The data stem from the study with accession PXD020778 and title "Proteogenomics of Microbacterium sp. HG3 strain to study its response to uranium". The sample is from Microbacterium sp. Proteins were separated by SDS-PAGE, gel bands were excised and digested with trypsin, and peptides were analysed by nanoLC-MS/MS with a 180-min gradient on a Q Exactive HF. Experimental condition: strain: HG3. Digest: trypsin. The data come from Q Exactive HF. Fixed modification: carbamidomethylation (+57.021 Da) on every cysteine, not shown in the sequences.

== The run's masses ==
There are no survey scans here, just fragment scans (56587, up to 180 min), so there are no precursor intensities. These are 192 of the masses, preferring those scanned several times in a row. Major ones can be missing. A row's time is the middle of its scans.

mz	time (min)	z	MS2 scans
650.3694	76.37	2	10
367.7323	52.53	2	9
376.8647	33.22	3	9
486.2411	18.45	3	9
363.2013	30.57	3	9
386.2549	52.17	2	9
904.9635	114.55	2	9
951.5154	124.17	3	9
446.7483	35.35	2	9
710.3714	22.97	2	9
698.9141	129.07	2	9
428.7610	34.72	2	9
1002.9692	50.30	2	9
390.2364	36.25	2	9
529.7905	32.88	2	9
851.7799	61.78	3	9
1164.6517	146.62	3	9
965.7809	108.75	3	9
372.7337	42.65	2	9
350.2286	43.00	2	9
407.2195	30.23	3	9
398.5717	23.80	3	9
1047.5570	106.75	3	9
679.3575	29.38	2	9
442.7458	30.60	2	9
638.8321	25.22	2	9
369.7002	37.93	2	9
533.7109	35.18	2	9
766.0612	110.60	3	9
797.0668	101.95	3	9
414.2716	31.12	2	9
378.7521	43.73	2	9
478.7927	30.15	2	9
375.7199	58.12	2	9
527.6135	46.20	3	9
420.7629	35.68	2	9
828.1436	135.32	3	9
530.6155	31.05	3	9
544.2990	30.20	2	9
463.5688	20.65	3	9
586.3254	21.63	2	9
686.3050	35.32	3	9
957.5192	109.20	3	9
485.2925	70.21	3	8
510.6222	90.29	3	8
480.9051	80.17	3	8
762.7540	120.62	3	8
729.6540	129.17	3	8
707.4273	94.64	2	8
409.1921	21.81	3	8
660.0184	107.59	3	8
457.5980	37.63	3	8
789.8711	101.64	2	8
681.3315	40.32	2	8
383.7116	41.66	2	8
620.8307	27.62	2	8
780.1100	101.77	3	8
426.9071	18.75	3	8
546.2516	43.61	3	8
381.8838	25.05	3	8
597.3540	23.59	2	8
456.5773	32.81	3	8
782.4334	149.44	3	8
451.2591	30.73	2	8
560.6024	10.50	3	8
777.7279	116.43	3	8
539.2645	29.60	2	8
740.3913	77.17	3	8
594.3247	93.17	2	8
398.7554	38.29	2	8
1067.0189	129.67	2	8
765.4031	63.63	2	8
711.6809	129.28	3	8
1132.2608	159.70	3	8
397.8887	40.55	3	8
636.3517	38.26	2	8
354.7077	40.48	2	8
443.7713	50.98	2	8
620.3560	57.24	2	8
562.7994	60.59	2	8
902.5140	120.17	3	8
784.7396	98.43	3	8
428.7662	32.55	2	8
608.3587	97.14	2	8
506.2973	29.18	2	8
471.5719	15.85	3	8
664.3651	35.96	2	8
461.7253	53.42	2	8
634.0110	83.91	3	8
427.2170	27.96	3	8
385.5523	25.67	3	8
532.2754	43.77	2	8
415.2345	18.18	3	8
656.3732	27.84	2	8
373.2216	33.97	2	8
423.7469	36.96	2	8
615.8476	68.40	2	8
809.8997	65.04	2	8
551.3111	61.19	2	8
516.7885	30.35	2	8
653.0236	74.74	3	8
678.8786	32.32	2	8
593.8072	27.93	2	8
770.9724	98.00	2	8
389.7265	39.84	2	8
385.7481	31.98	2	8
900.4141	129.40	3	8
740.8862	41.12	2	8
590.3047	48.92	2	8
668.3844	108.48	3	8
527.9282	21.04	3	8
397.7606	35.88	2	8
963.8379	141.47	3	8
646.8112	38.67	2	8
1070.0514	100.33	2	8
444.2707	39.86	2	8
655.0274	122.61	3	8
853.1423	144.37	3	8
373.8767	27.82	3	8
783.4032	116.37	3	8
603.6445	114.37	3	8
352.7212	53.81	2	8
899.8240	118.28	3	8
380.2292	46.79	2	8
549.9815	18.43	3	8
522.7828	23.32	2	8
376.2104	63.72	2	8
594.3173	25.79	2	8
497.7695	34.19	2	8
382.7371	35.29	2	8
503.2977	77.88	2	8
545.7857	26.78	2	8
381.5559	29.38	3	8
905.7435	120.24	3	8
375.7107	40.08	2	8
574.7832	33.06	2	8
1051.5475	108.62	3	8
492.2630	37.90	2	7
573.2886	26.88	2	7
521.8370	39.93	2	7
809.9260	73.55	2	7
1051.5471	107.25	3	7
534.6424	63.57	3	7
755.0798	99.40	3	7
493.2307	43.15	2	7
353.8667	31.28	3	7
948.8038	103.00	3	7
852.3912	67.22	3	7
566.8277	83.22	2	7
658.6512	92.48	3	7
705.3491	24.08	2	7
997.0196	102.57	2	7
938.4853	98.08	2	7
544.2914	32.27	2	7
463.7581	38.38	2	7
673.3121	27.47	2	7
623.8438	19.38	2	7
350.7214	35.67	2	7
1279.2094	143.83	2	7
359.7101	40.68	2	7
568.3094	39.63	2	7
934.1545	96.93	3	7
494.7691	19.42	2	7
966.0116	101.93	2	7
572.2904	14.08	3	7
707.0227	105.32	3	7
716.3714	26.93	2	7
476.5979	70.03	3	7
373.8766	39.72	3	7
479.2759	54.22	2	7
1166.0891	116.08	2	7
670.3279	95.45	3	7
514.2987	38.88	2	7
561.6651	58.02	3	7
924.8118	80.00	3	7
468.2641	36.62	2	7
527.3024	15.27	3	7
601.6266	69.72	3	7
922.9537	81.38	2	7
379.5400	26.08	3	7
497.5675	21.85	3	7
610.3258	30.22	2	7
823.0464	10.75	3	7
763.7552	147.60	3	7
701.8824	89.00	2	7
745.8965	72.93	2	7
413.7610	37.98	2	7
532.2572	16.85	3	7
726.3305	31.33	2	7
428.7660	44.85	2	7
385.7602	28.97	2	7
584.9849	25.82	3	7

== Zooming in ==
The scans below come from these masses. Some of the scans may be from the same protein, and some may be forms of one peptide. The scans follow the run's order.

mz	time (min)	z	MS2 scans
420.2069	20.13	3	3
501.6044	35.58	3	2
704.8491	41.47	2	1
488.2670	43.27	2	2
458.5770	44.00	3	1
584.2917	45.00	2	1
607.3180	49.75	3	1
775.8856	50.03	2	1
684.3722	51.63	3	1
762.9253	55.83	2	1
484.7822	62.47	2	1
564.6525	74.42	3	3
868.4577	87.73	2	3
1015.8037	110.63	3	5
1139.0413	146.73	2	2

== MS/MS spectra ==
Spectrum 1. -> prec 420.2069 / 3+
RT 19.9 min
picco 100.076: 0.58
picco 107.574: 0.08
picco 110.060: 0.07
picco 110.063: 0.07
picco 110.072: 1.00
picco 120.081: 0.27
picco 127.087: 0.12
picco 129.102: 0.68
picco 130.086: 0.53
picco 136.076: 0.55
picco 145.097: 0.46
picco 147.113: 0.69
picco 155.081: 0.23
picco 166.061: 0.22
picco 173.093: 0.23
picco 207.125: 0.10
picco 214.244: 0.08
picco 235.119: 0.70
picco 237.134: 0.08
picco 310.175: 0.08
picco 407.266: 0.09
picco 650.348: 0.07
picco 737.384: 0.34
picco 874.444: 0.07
Candidate sequences: {"ATDPHSGADFIK": 0.99}
Peak annotations: immonium H at 110.072, immonium F at 120.081, y1-H2O at 129.102, y1-NH3 at 130.086, a2 at 145.097, y1 at 147.113, b2-H2O at 155.081, b2 at 173.093, int(PH-CO) at 207.125, int(PH) at 235.119, y3 at 407.266, y6 at 650.348, y7 at 737.384, y8 at 874.444

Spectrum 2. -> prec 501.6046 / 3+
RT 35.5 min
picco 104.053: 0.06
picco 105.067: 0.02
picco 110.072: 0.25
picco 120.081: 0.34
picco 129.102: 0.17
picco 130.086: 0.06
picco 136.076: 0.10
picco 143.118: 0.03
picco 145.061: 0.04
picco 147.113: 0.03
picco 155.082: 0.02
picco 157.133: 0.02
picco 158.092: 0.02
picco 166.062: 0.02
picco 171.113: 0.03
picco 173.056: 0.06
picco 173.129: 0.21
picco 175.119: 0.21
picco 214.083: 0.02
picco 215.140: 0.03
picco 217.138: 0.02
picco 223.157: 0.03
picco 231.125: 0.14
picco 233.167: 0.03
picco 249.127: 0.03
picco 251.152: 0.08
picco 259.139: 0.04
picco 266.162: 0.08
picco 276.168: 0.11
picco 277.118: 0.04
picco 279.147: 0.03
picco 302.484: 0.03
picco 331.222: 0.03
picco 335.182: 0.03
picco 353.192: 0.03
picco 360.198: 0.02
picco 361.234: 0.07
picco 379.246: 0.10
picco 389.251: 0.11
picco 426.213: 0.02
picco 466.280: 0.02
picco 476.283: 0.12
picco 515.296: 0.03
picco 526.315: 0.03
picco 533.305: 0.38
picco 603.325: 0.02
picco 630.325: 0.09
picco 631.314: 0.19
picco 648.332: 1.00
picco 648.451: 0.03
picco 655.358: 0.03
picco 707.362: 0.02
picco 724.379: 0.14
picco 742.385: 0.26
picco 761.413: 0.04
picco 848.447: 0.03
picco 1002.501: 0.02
Candidate sequences: {"KHIFESIN[Deamidated]GSLTR": 0.99}
Peak annotations: immonium H at 110.072, immonium F at 120.081, int(GS) at 145.061, y1-NH3 at 158.092, int(N[Deamidated]G) at 173.056, y1 at 175.119, int(LT) at 215.140, int(HI-CO) at 223.157, int(HI) at 251.152, y2-NH3 at 259.139, b2 at 266.162, y2 at 276.168, int(FE) at 277.118, b3-H2O at 361.234, b3 at 379.246, y3 at 389.251, y4 at 476.283, y5-H2O at 515.296, b4 at 526.315, y5 at 533.305, y6-H2O at 630.325, y6 at 648.332, b5 at 655.358, b6-H2O at 724.379, b6 at 742.385, y7 at 761.413, y8 at 848.447

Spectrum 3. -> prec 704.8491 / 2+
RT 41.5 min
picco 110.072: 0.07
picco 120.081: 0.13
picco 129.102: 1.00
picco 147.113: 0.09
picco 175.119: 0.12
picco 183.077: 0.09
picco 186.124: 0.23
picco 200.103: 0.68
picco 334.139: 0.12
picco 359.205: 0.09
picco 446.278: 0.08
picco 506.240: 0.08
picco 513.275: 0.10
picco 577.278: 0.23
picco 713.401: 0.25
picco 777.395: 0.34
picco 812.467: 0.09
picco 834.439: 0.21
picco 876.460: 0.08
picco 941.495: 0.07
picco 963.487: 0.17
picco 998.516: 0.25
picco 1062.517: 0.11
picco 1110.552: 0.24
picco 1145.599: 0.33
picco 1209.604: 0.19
Candidate sequences: {"AQFGEVTVAM[Oxidation]PSR": 0.99}
Peak annotations: immonium F at 120.081, y1 at 175.119, b2-NH3 at 183.077, b2 at 200.103, int(FGE) at 334.139, y3 at 359.205, y4 at 506.240, y5-CH4SO at 513.275, y5 at 577.278, y7-CH4SO at 713.401, y7 at 777.395, y8-CH4SO at 812.467, y8 at 876.460, y10 at 1062.517, y11-CH4SO at 1145.599, y11 at 1209.604

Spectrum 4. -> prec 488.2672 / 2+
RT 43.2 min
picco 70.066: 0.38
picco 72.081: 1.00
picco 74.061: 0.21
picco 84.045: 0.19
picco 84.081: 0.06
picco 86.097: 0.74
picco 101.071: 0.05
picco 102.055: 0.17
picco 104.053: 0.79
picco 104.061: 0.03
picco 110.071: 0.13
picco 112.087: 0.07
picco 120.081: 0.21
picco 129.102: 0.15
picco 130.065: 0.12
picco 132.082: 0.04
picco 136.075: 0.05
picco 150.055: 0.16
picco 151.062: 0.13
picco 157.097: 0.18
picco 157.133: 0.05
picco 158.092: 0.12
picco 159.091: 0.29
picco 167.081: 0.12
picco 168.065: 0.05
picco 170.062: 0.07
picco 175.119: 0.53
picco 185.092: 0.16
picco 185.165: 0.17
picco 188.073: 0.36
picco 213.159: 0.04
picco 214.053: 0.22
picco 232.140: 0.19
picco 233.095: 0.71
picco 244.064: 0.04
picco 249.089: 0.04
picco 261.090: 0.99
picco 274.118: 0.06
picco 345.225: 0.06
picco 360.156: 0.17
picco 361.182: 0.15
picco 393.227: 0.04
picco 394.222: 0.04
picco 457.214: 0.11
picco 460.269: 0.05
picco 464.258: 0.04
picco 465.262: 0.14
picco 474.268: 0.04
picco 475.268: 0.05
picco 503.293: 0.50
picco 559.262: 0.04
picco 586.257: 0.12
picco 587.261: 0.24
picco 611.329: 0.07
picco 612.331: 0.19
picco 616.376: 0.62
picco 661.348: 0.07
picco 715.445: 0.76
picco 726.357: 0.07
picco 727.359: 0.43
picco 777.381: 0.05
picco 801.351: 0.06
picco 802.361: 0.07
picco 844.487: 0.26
Candidate sequences: {"MEVISQLR": 0.99}
Peak annotations: immonium V at 72.081, immonium E-H2O at 84.045, immonium L/I at 86.097, immonium Q at 101.071, immonium E at 102.055, immonium M at 104.053, immonium R-NH3 at 112.087, y1-NH3 at 158.092, y1 at 175.119, int(VI-CO) at 185.165, int(VI) at 213.159, a2 at 233.095, b2 at 261.090, b3 at 360.156, y4 at 503.293, y5 at 616.376, y6 at 715.445, y7 at 844.487
Likely co-fragmented peptide: RGENEVDWIEGR/3 at m/z 487.23, with y2 at 232.140, y3 at 361.182, b4 at 457.214, y4 at 474.268, b5 at 586.257

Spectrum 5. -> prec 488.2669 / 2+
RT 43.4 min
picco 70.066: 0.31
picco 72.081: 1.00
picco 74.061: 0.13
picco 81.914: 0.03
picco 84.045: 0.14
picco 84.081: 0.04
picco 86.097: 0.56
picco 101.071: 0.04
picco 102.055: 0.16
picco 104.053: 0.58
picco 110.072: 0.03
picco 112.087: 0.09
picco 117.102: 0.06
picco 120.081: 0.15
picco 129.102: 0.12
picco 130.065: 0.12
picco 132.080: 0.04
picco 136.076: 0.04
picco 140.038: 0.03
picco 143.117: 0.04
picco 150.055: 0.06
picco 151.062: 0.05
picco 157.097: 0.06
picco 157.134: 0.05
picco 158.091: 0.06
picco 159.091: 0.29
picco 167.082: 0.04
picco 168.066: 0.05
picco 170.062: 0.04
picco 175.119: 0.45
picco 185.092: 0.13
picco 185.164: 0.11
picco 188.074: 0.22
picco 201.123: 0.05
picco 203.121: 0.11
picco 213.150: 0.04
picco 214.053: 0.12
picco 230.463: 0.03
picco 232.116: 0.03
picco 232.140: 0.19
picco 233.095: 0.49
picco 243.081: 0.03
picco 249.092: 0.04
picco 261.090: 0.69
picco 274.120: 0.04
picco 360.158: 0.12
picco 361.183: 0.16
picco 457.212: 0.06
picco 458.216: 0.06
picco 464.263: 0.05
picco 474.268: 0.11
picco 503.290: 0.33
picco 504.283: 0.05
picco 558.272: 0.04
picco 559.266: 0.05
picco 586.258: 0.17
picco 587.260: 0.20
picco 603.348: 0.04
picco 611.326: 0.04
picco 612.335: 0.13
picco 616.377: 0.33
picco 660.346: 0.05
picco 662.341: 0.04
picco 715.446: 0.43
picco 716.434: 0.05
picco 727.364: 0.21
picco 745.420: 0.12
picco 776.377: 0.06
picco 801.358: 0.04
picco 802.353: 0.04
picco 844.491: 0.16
Same precursor as scan 4 and at about the same time. Shared peaks include that scan's b2, b3, y1, y4, y5, y6 and y7.
Candidate sequences: {"MEVISQLR": 0.99}
Peak annotations: immonium V at 72.081, immonium E-H2O at 84.045, immonium L/I at 86.097, immonium Q at 101.071, immonium E at 102.055, immonium M at 104.053, immonium R-NH3 at 112.087, y1-NH3 at 158.091, y1 at 175.119, int(IS) at 201.123, a2 at 233.095, b2-H2O at 243.081, b2 at 261.090, b3 at 360.158, y4 at 503.290, y5 at 616.377, y6 at 715.446, y7 at 844.491
Likely co-fragmented peptide: RGENEVDWIEGR/3 at m/z 487.23, with y2 at 232.140, y3 at 361.183, b4 at 457.212, y4 at 474.268, b5 at 586.258, y5 at 660.346

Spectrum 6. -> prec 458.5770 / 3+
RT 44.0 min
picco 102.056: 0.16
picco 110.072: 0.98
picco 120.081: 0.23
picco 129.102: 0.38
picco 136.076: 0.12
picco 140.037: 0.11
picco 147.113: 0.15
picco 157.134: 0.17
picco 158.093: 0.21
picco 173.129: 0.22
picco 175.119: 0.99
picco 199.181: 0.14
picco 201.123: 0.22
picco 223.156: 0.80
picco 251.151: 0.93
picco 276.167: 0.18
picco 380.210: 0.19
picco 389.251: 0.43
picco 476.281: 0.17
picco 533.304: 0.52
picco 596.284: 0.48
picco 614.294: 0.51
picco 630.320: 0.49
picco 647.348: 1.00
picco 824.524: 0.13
Compared with scan 2, this peptide measures about 129.08 Da lighter. The peaks in common include scan 2's y1, y2, y3, y4 and y5.
Candidate sequences: {"HIFESINGSLTR": 0.99}
Peak annotations: immonium E at 102.056, immonium H at 110.072, immonium F at 120.081, y1-NH3 at 158.093, int(SI-CO) at 173.129, y1 at 175.119, int(SI) at 201.123, a2 at 223.156, b2 at 251.151, y2 at 276.167, b3-H2O at 380.210, y3 at 389.251, y4 at 476.281, y5 at 533.304, b5-H2O at 596.284, b5 at 614.294, y6-NH3 at 630.320, y6 at 647.348

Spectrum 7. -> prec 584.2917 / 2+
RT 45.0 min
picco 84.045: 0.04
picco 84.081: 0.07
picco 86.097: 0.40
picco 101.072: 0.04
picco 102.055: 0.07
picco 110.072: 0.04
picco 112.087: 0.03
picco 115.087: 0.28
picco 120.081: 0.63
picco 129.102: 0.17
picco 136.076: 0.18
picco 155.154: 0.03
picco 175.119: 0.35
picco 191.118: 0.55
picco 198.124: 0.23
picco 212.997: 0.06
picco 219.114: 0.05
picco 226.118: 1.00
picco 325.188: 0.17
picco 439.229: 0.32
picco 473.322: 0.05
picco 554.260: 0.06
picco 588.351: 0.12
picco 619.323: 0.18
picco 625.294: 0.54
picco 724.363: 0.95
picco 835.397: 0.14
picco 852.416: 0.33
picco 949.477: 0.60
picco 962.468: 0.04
Candidate sequences: {"AFPQVADTYR": 0.99}
Peak annotations: immonium Q-NH3 at 84.045, immonium Q at 101.072, immonium R-NH3 at 112.087, immonium F at 120.081, immonium Y at 136.076, y1 at 175.119, a2 at 191.118, int(PQ-CO) at 198.124, b2 at 219.114, int(PQ) at 226.118, int(PQV) at 325.188, y3 at 439.229, y4 at 554.260, y5 at 625.294, y6 at 724.363, y7-NH3 at 835.397, y7 at 852.416, y8 at 949.477

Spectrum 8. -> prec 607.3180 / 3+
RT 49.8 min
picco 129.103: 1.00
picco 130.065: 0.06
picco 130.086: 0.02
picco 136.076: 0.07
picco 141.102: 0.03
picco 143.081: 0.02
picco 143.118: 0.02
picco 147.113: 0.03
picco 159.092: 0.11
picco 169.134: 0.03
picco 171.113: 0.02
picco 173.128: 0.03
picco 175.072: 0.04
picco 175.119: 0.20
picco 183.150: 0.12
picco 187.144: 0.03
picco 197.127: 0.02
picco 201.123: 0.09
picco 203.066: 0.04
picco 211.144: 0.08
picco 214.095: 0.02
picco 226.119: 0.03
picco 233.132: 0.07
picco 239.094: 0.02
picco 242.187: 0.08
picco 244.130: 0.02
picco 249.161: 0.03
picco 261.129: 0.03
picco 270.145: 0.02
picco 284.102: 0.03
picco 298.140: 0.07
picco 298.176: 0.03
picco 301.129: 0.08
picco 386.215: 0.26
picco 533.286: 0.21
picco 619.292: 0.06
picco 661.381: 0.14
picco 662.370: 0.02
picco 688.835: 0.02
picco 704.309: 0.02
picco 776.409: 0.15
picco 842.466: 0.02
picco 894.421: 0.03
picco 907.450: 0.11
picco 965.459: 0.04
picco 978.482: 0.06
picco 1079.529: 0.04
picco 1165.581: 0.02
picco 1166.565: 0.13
Candidate sequences: {"DSLKPLSTAMDKFPNR": 0.99}
Peak annotations: a2 at 175.072, y1 at 175.119, b2 at 203.066, b3-H2O at 298.140, int(PLS) at 298.176, y3 at 386.215, y4 at 533.286, y5 at 661.381, y6 at 776.409, b8 at 842.466, y7 at 907.450, y8 at 978.482, y9 at 1079.529, y10 at 1166.565

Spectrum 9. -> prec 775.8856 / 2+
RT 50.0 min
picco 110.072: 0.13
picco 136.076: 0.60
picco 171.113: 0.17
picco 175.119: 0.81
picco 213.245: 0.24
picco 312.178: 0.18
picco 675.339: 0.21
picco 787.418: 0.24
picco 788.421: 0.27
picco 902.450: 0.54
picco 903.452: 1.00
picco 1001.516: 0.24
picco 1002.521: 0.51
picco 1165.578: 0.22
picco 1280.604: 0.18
Candidate sequences: {"LGTDYVDLYQAHR": 0.99}
Peak annotations: immonium H at 110.072, immonium Y at 136.076, b2 at 171.113, y1 at 175.119, y2 at 312.178, y6 at 787.418, y7 at 902.450, y8 at 1001.516

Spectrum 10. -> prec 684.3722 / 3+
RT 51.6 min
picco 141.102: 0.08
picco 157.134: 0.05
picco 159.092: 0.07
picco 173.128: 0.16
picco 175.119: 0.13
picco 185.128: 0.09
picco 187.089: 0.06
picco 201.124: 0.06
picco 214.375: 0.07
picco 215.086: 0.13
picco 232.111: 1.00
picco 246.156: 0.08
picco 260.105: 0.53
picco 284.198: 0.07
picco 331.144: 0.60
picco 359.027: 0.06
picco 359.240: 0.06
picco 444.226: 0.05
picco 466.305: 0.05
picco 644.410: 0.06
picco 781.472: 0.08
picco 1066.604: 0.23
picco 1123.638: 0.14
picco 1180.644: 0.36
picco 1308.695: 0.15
Candidate sequences: {"CVALVTVQGGPTSHTAIIAR": 0.99}
Peak annotations: int(AL-CO) at 157.134, int(VT-CO) at 173.128, y1 at 175.119, int(AL) at 185.128, int(VT) at 201.124, a2 at 232.111, y2 at 246.156, b2 at 260.105, int(VAL) at 284.198, b3 at 331.144, y3 at 359.240, b4 at 444.226, y6 at 644.410, y7 at 781.472, y10 at 1066.604, y11 at 1123.638, y12 at 1180.644, y13 at 1308.695

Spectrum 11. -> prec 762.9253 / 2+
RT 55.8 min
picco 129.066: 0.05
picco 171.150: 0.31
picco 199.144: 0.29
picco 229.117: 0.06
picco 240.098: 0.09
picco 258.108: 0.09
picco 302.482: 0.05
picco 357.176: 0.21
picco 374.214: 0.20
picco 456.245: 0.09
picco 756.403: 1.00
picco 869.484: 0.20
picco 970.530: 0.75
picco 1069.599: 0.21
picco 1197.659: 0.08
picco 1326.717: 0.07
Candidate sequences: {"VVEQVTLPVADAAGR": 0.99}
Peak annotations: int(AG) at 129.066, a2 at 171.150, b2 at 199.144, int(VE) at 229.117, int(EQ-H2O) at 240.098, int(EQ) at 258.108, int(VEQ) at 357.176, y4 at 374.214, b4 at 456.245, y8 at 756.403, y9 at 869.484, y10 at 970.530, y11 at 1069.599, y12 at 1197.659

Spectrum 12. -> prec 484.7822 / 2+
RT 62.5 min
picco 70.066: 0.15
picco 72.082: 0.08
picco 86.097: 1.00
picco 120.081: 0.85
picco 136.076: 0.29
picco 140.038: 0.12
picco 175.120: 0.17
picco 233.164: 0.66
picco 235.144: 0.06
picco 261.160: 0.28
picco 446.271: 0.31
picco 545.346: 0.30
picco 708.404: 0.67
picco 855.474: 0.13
Candidate sequences: {"LFYVGITR": 0.99}
Peak annotations: immonium V at 72.082, immonium L/I at 86.097, immonium F at 120.081, immonium Y at 136.076, y1 at 175.120, a2 at 233.164, b2 at 261.160, y4 at 446.271, y5 at 545.346, y6 at 708.404, y7 at 855.474

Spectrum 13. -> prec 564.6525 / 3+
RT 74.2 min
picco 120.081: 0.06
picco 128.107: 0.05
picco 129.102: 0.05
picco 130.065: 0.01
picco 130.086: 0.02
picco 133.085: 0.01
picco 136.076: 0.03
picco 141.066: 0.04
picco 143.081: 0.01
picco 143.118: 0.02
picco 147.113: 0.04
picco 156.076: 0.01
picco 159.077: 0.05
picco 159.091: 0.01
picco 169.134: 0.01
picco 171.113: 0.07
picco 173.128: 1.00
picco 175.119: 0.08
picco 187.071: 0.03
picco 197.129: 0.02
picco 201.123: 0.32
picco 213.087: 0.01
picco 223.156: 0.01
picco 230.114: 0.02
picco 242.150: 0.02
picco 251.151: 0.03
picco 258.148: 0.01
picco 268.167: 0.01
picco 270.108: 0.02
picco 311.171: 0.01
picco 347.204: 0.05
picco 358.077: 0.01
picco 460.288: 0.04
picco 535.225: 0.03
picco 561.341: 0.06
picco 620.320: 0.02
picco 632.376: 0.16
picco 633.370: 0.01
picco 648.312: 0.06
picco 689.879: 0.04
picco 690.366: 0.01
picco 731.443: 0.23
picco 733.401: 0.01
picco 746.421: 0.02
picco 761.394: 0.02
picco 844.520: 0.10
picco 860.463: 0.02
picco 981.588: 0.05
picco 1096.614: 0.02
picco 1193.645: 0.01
Candidate sequences: {"SILGAGPDHLVATITAR": 0.99}
Peak annotations: int(LG-CO) at 143.118, int(LG) at 171.113, a2 at 173.128, y1 at 175.119, b2 at 201.123, int(PD) at 213.087, int(HL-CO) at 223.156, int(LGA) at 242.150, int(HL) at 251.151, int(GPD) at 270.108, y3 at 347.204, y4 at 460.288, y5 at 561.341, y6 at 632.376, y14++ at 689.879, y7 at 731.443, y15++ at 746.421, y8 at 844.520, y9 at 981.588, y10 at 1096.614

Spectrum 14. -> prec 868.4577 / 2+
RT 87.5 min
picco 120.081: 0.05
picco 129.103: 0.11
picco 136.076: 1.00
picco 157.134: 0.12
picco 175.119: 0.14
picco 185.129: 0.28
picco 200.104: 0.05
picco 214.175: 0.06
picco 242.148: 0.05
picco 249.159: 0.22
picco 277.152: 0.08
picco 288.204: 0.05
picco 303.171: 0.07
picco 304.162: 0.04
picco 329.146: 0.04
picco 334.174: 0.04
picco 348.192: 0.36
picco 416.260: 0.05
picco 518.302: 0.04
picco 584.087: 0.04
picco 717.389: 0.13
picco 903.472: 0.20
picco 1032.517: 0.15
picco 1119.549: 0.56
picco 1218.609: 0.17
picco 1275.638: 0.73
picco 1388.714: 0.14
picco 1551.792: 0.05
Candidate sequences: {"ALYIGVSEWTAEQLR": 0.99}
Peak annotations: immonium Y at 136.076, a2 at 157.134, y1 at 175.119, b2 at 185.129, int(QL) at 242.148, y2 at 288.204, int(AEQ) at 329.146, b3 at 348.192, y3 at 416.260, b5 at 518.302, y6 at 717.389, y7 at 903.472, y8 at 1032.517, y9 at 1119.549, y10 at 1218.609, y11 at 1275.638, y12 at 1388.714, y13 at 1551.792

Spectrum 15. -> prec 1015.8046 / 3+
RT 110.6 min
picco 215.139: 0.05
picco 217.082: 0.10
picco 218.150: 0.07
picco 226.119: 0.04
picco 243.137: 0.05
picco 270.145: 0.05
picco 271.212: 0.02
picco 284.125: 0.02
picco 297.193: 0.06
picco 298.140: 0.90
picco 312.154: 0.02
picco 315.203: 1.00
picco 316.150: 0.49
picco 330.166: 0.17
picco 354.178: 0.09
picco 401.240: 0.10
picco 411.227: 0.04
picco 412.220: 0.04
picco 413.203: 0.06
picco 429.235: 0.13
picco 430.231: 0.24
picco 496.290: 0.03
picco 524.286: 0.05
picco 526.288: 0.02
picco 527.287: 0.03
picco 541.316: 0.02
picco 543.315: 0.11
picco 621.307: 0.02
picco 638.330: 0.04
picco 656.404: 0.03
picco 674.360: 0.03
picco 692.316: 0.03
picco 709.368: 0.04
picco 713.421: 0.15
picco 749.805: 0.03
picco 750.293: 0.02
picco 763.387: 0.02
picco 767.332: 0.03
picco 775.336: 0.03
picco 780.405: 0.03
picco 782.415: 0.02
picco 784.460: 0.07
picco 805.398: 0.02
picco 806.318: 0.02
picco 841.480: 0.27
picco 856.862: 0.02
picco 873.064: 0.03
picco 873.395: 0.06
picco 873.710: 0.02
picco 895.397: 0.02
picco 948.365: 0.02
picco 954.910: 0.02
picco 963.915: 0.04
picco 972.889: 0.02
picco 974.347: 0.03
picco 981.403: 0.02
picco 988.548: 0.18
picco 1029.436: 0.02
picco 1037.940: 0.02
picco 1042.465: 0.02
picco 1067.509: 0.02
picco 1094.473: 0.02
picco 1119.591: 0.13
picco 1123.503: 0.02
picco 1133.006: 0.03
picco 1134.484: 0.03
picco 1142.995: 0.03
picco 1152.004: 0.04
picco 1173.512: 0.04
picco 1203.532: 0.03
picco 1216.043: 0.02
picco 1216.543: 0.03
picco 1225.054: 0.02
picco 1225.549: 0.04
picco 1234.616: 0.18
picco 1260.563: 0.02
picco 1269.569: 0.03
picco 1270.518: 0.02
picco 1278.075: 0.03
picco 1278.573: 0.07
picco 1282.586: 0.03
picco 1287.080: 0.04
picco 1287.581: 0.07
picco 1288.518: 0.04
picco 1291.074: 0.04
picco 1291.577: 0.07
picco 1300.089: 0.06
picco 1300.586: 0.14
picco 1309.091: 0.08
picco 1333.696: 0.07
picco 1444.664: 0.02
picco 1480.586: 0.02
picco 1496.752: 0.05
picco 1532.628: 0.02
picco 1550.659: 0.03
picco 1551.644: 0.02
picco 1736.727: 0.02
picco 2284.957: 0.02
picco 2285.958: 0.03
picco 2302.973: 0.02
Candidate sequences: {"VSELPAGQGLNAATGEYVDM[Oxidation]FGAGIIDPAK with a calcium ion in place of two protons (+37.947 Da) (unlocalised)": 0.90}
Peak annotations: int(EL-CO) at 215.139, int(SE) at 217.082, y2 at 218.150, int(PAG) at 226.119, int(EL) at 243.137, int(DPA) at 284.125, y3-H2O at 297.193, b3-H2O at 298.140, int(SEL-H2O) at 312.154, y3 at 315.203, b3 at 316.150, int(SEL) at 330.166, int(PAGQ) at 354.178, a4 at 401.240, b4-H2O at 411.227, y4-H2O at 412.220, y4-NH3 at 413.203, b4 at 429.235, y4 at 430.231, int(PAGQGL) at 524.286, b5 at 526.288, y5 at 543.315, y6 at 656.404, y7 at 713.421, y14-NH3++ at 767.332, y8 at 784.460, y9 at 841.480, y10 at 988.548, b12-H2O at 1119.591, y22-H2O++ at 1123.503, y24-H2O++ at 1216.043, y24-NH3++ at 1216.543, y24++ at 1225.054, y24++ iso1 at 1225.549, y25++ at 1260.563, y26-H2O++ at 1300.089, y26-NH3++ at 1300.586, y26++ at 1309.091

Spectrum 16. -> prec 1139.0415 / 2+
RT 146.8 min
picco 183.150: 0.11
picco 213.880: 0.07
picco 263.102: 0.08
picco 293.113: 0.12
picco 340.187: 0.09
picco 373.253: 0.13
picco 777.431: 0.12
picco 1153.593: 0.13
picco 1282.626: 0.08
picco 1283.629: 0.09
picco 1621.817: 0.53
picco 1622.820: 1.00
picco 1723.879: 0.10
Candidate sequences: {"FDYETPLEETFQAFADVVR": 0.90}
Peak annotations: b2 at 263.102, int(YE) at 293.113, int(PLE) at 340.187, y3 at 373.253, y7 at 777.431, y10 at 1153.593, y11 at 1282.626, y11 iso1 at 1283.629, y14 at 1621.817, y14 iso1 at 1622.820

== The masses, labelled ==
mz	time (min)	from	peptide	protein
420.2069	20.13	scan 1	ATDPHSGADFIK	Aldo/keto reductase family protein (A0ACD4B5G6)
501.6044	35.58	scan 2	KHIFESIN[Deamidated]GSLTR	Aldo/keto reductase family protein (A0ACD4B5G6)
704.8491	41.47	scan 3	AQFGEVTVAM[Oxidation]PSR	DNA 3'-5' helicase (A0AAJ5VD16)
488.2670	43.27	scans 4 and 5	MEVISQLR	-
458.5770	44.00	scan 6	HIFESINGSLTR	Aldo/keto reductase family protein (A0ACD4B5G6)
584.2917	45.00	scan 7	AFPQVADTYR	DNA 3'-5' helicase (A0AAJ5VD16)
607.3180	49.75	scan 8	DSLKPLSTAMDKFPNR	DNA 3'-5' helicase (A0AAJ5VD16)
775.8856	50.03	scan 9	LGTDYVDLYQAHR	Aldo/keto reductase family protein (A0ACD4B5G6)
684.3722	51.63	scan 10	CVALVTVQGGPTSHTAIIAR	-
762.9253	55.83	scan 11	VVEQVTLPVADAAGR	-
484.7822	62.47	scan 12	LFYVGITR	DNA 3'-5' helicase (A0AAJ5VD16)
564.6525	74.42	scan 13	SILGAGPDHLVATITAR	-
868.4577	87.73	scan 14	ALYIGVSEWTAEQLR	Aldo/keto reductase family protein (A0ACD4B5G6)
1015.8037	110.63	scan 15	VSELPAGQGLNAATGEYVDM[Oxidation]FGAGIIDPAK and a calcium ion in place of two protons (+37.947 Da), position not fixed by the fragments	-
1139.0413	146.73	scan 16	FDYETPLEETFQAFADVVR	Aldo/keto reductase family protein (A0ACD4B5G6)

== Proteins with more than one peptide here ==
- Scans 1, 2, 6, 9, 14 and 16: 6 peptides of Aldo/keto reductase family protein (NMQ05_16150, A0ACD4B5G6, Microbacterium maritypicum). These scans cover residues 99-143, 147-161 and 230-241 of its 337 residues.
- Scans 3, 7, 8 and 12: 4 peptides of DNA 3'-5' helicase (PWF71_04700, A0AAJ5VD16, Microbacterium maritypicum). These scans cover residues 224-233, 657-664, 678-690 and 746-761 of its 824 residues.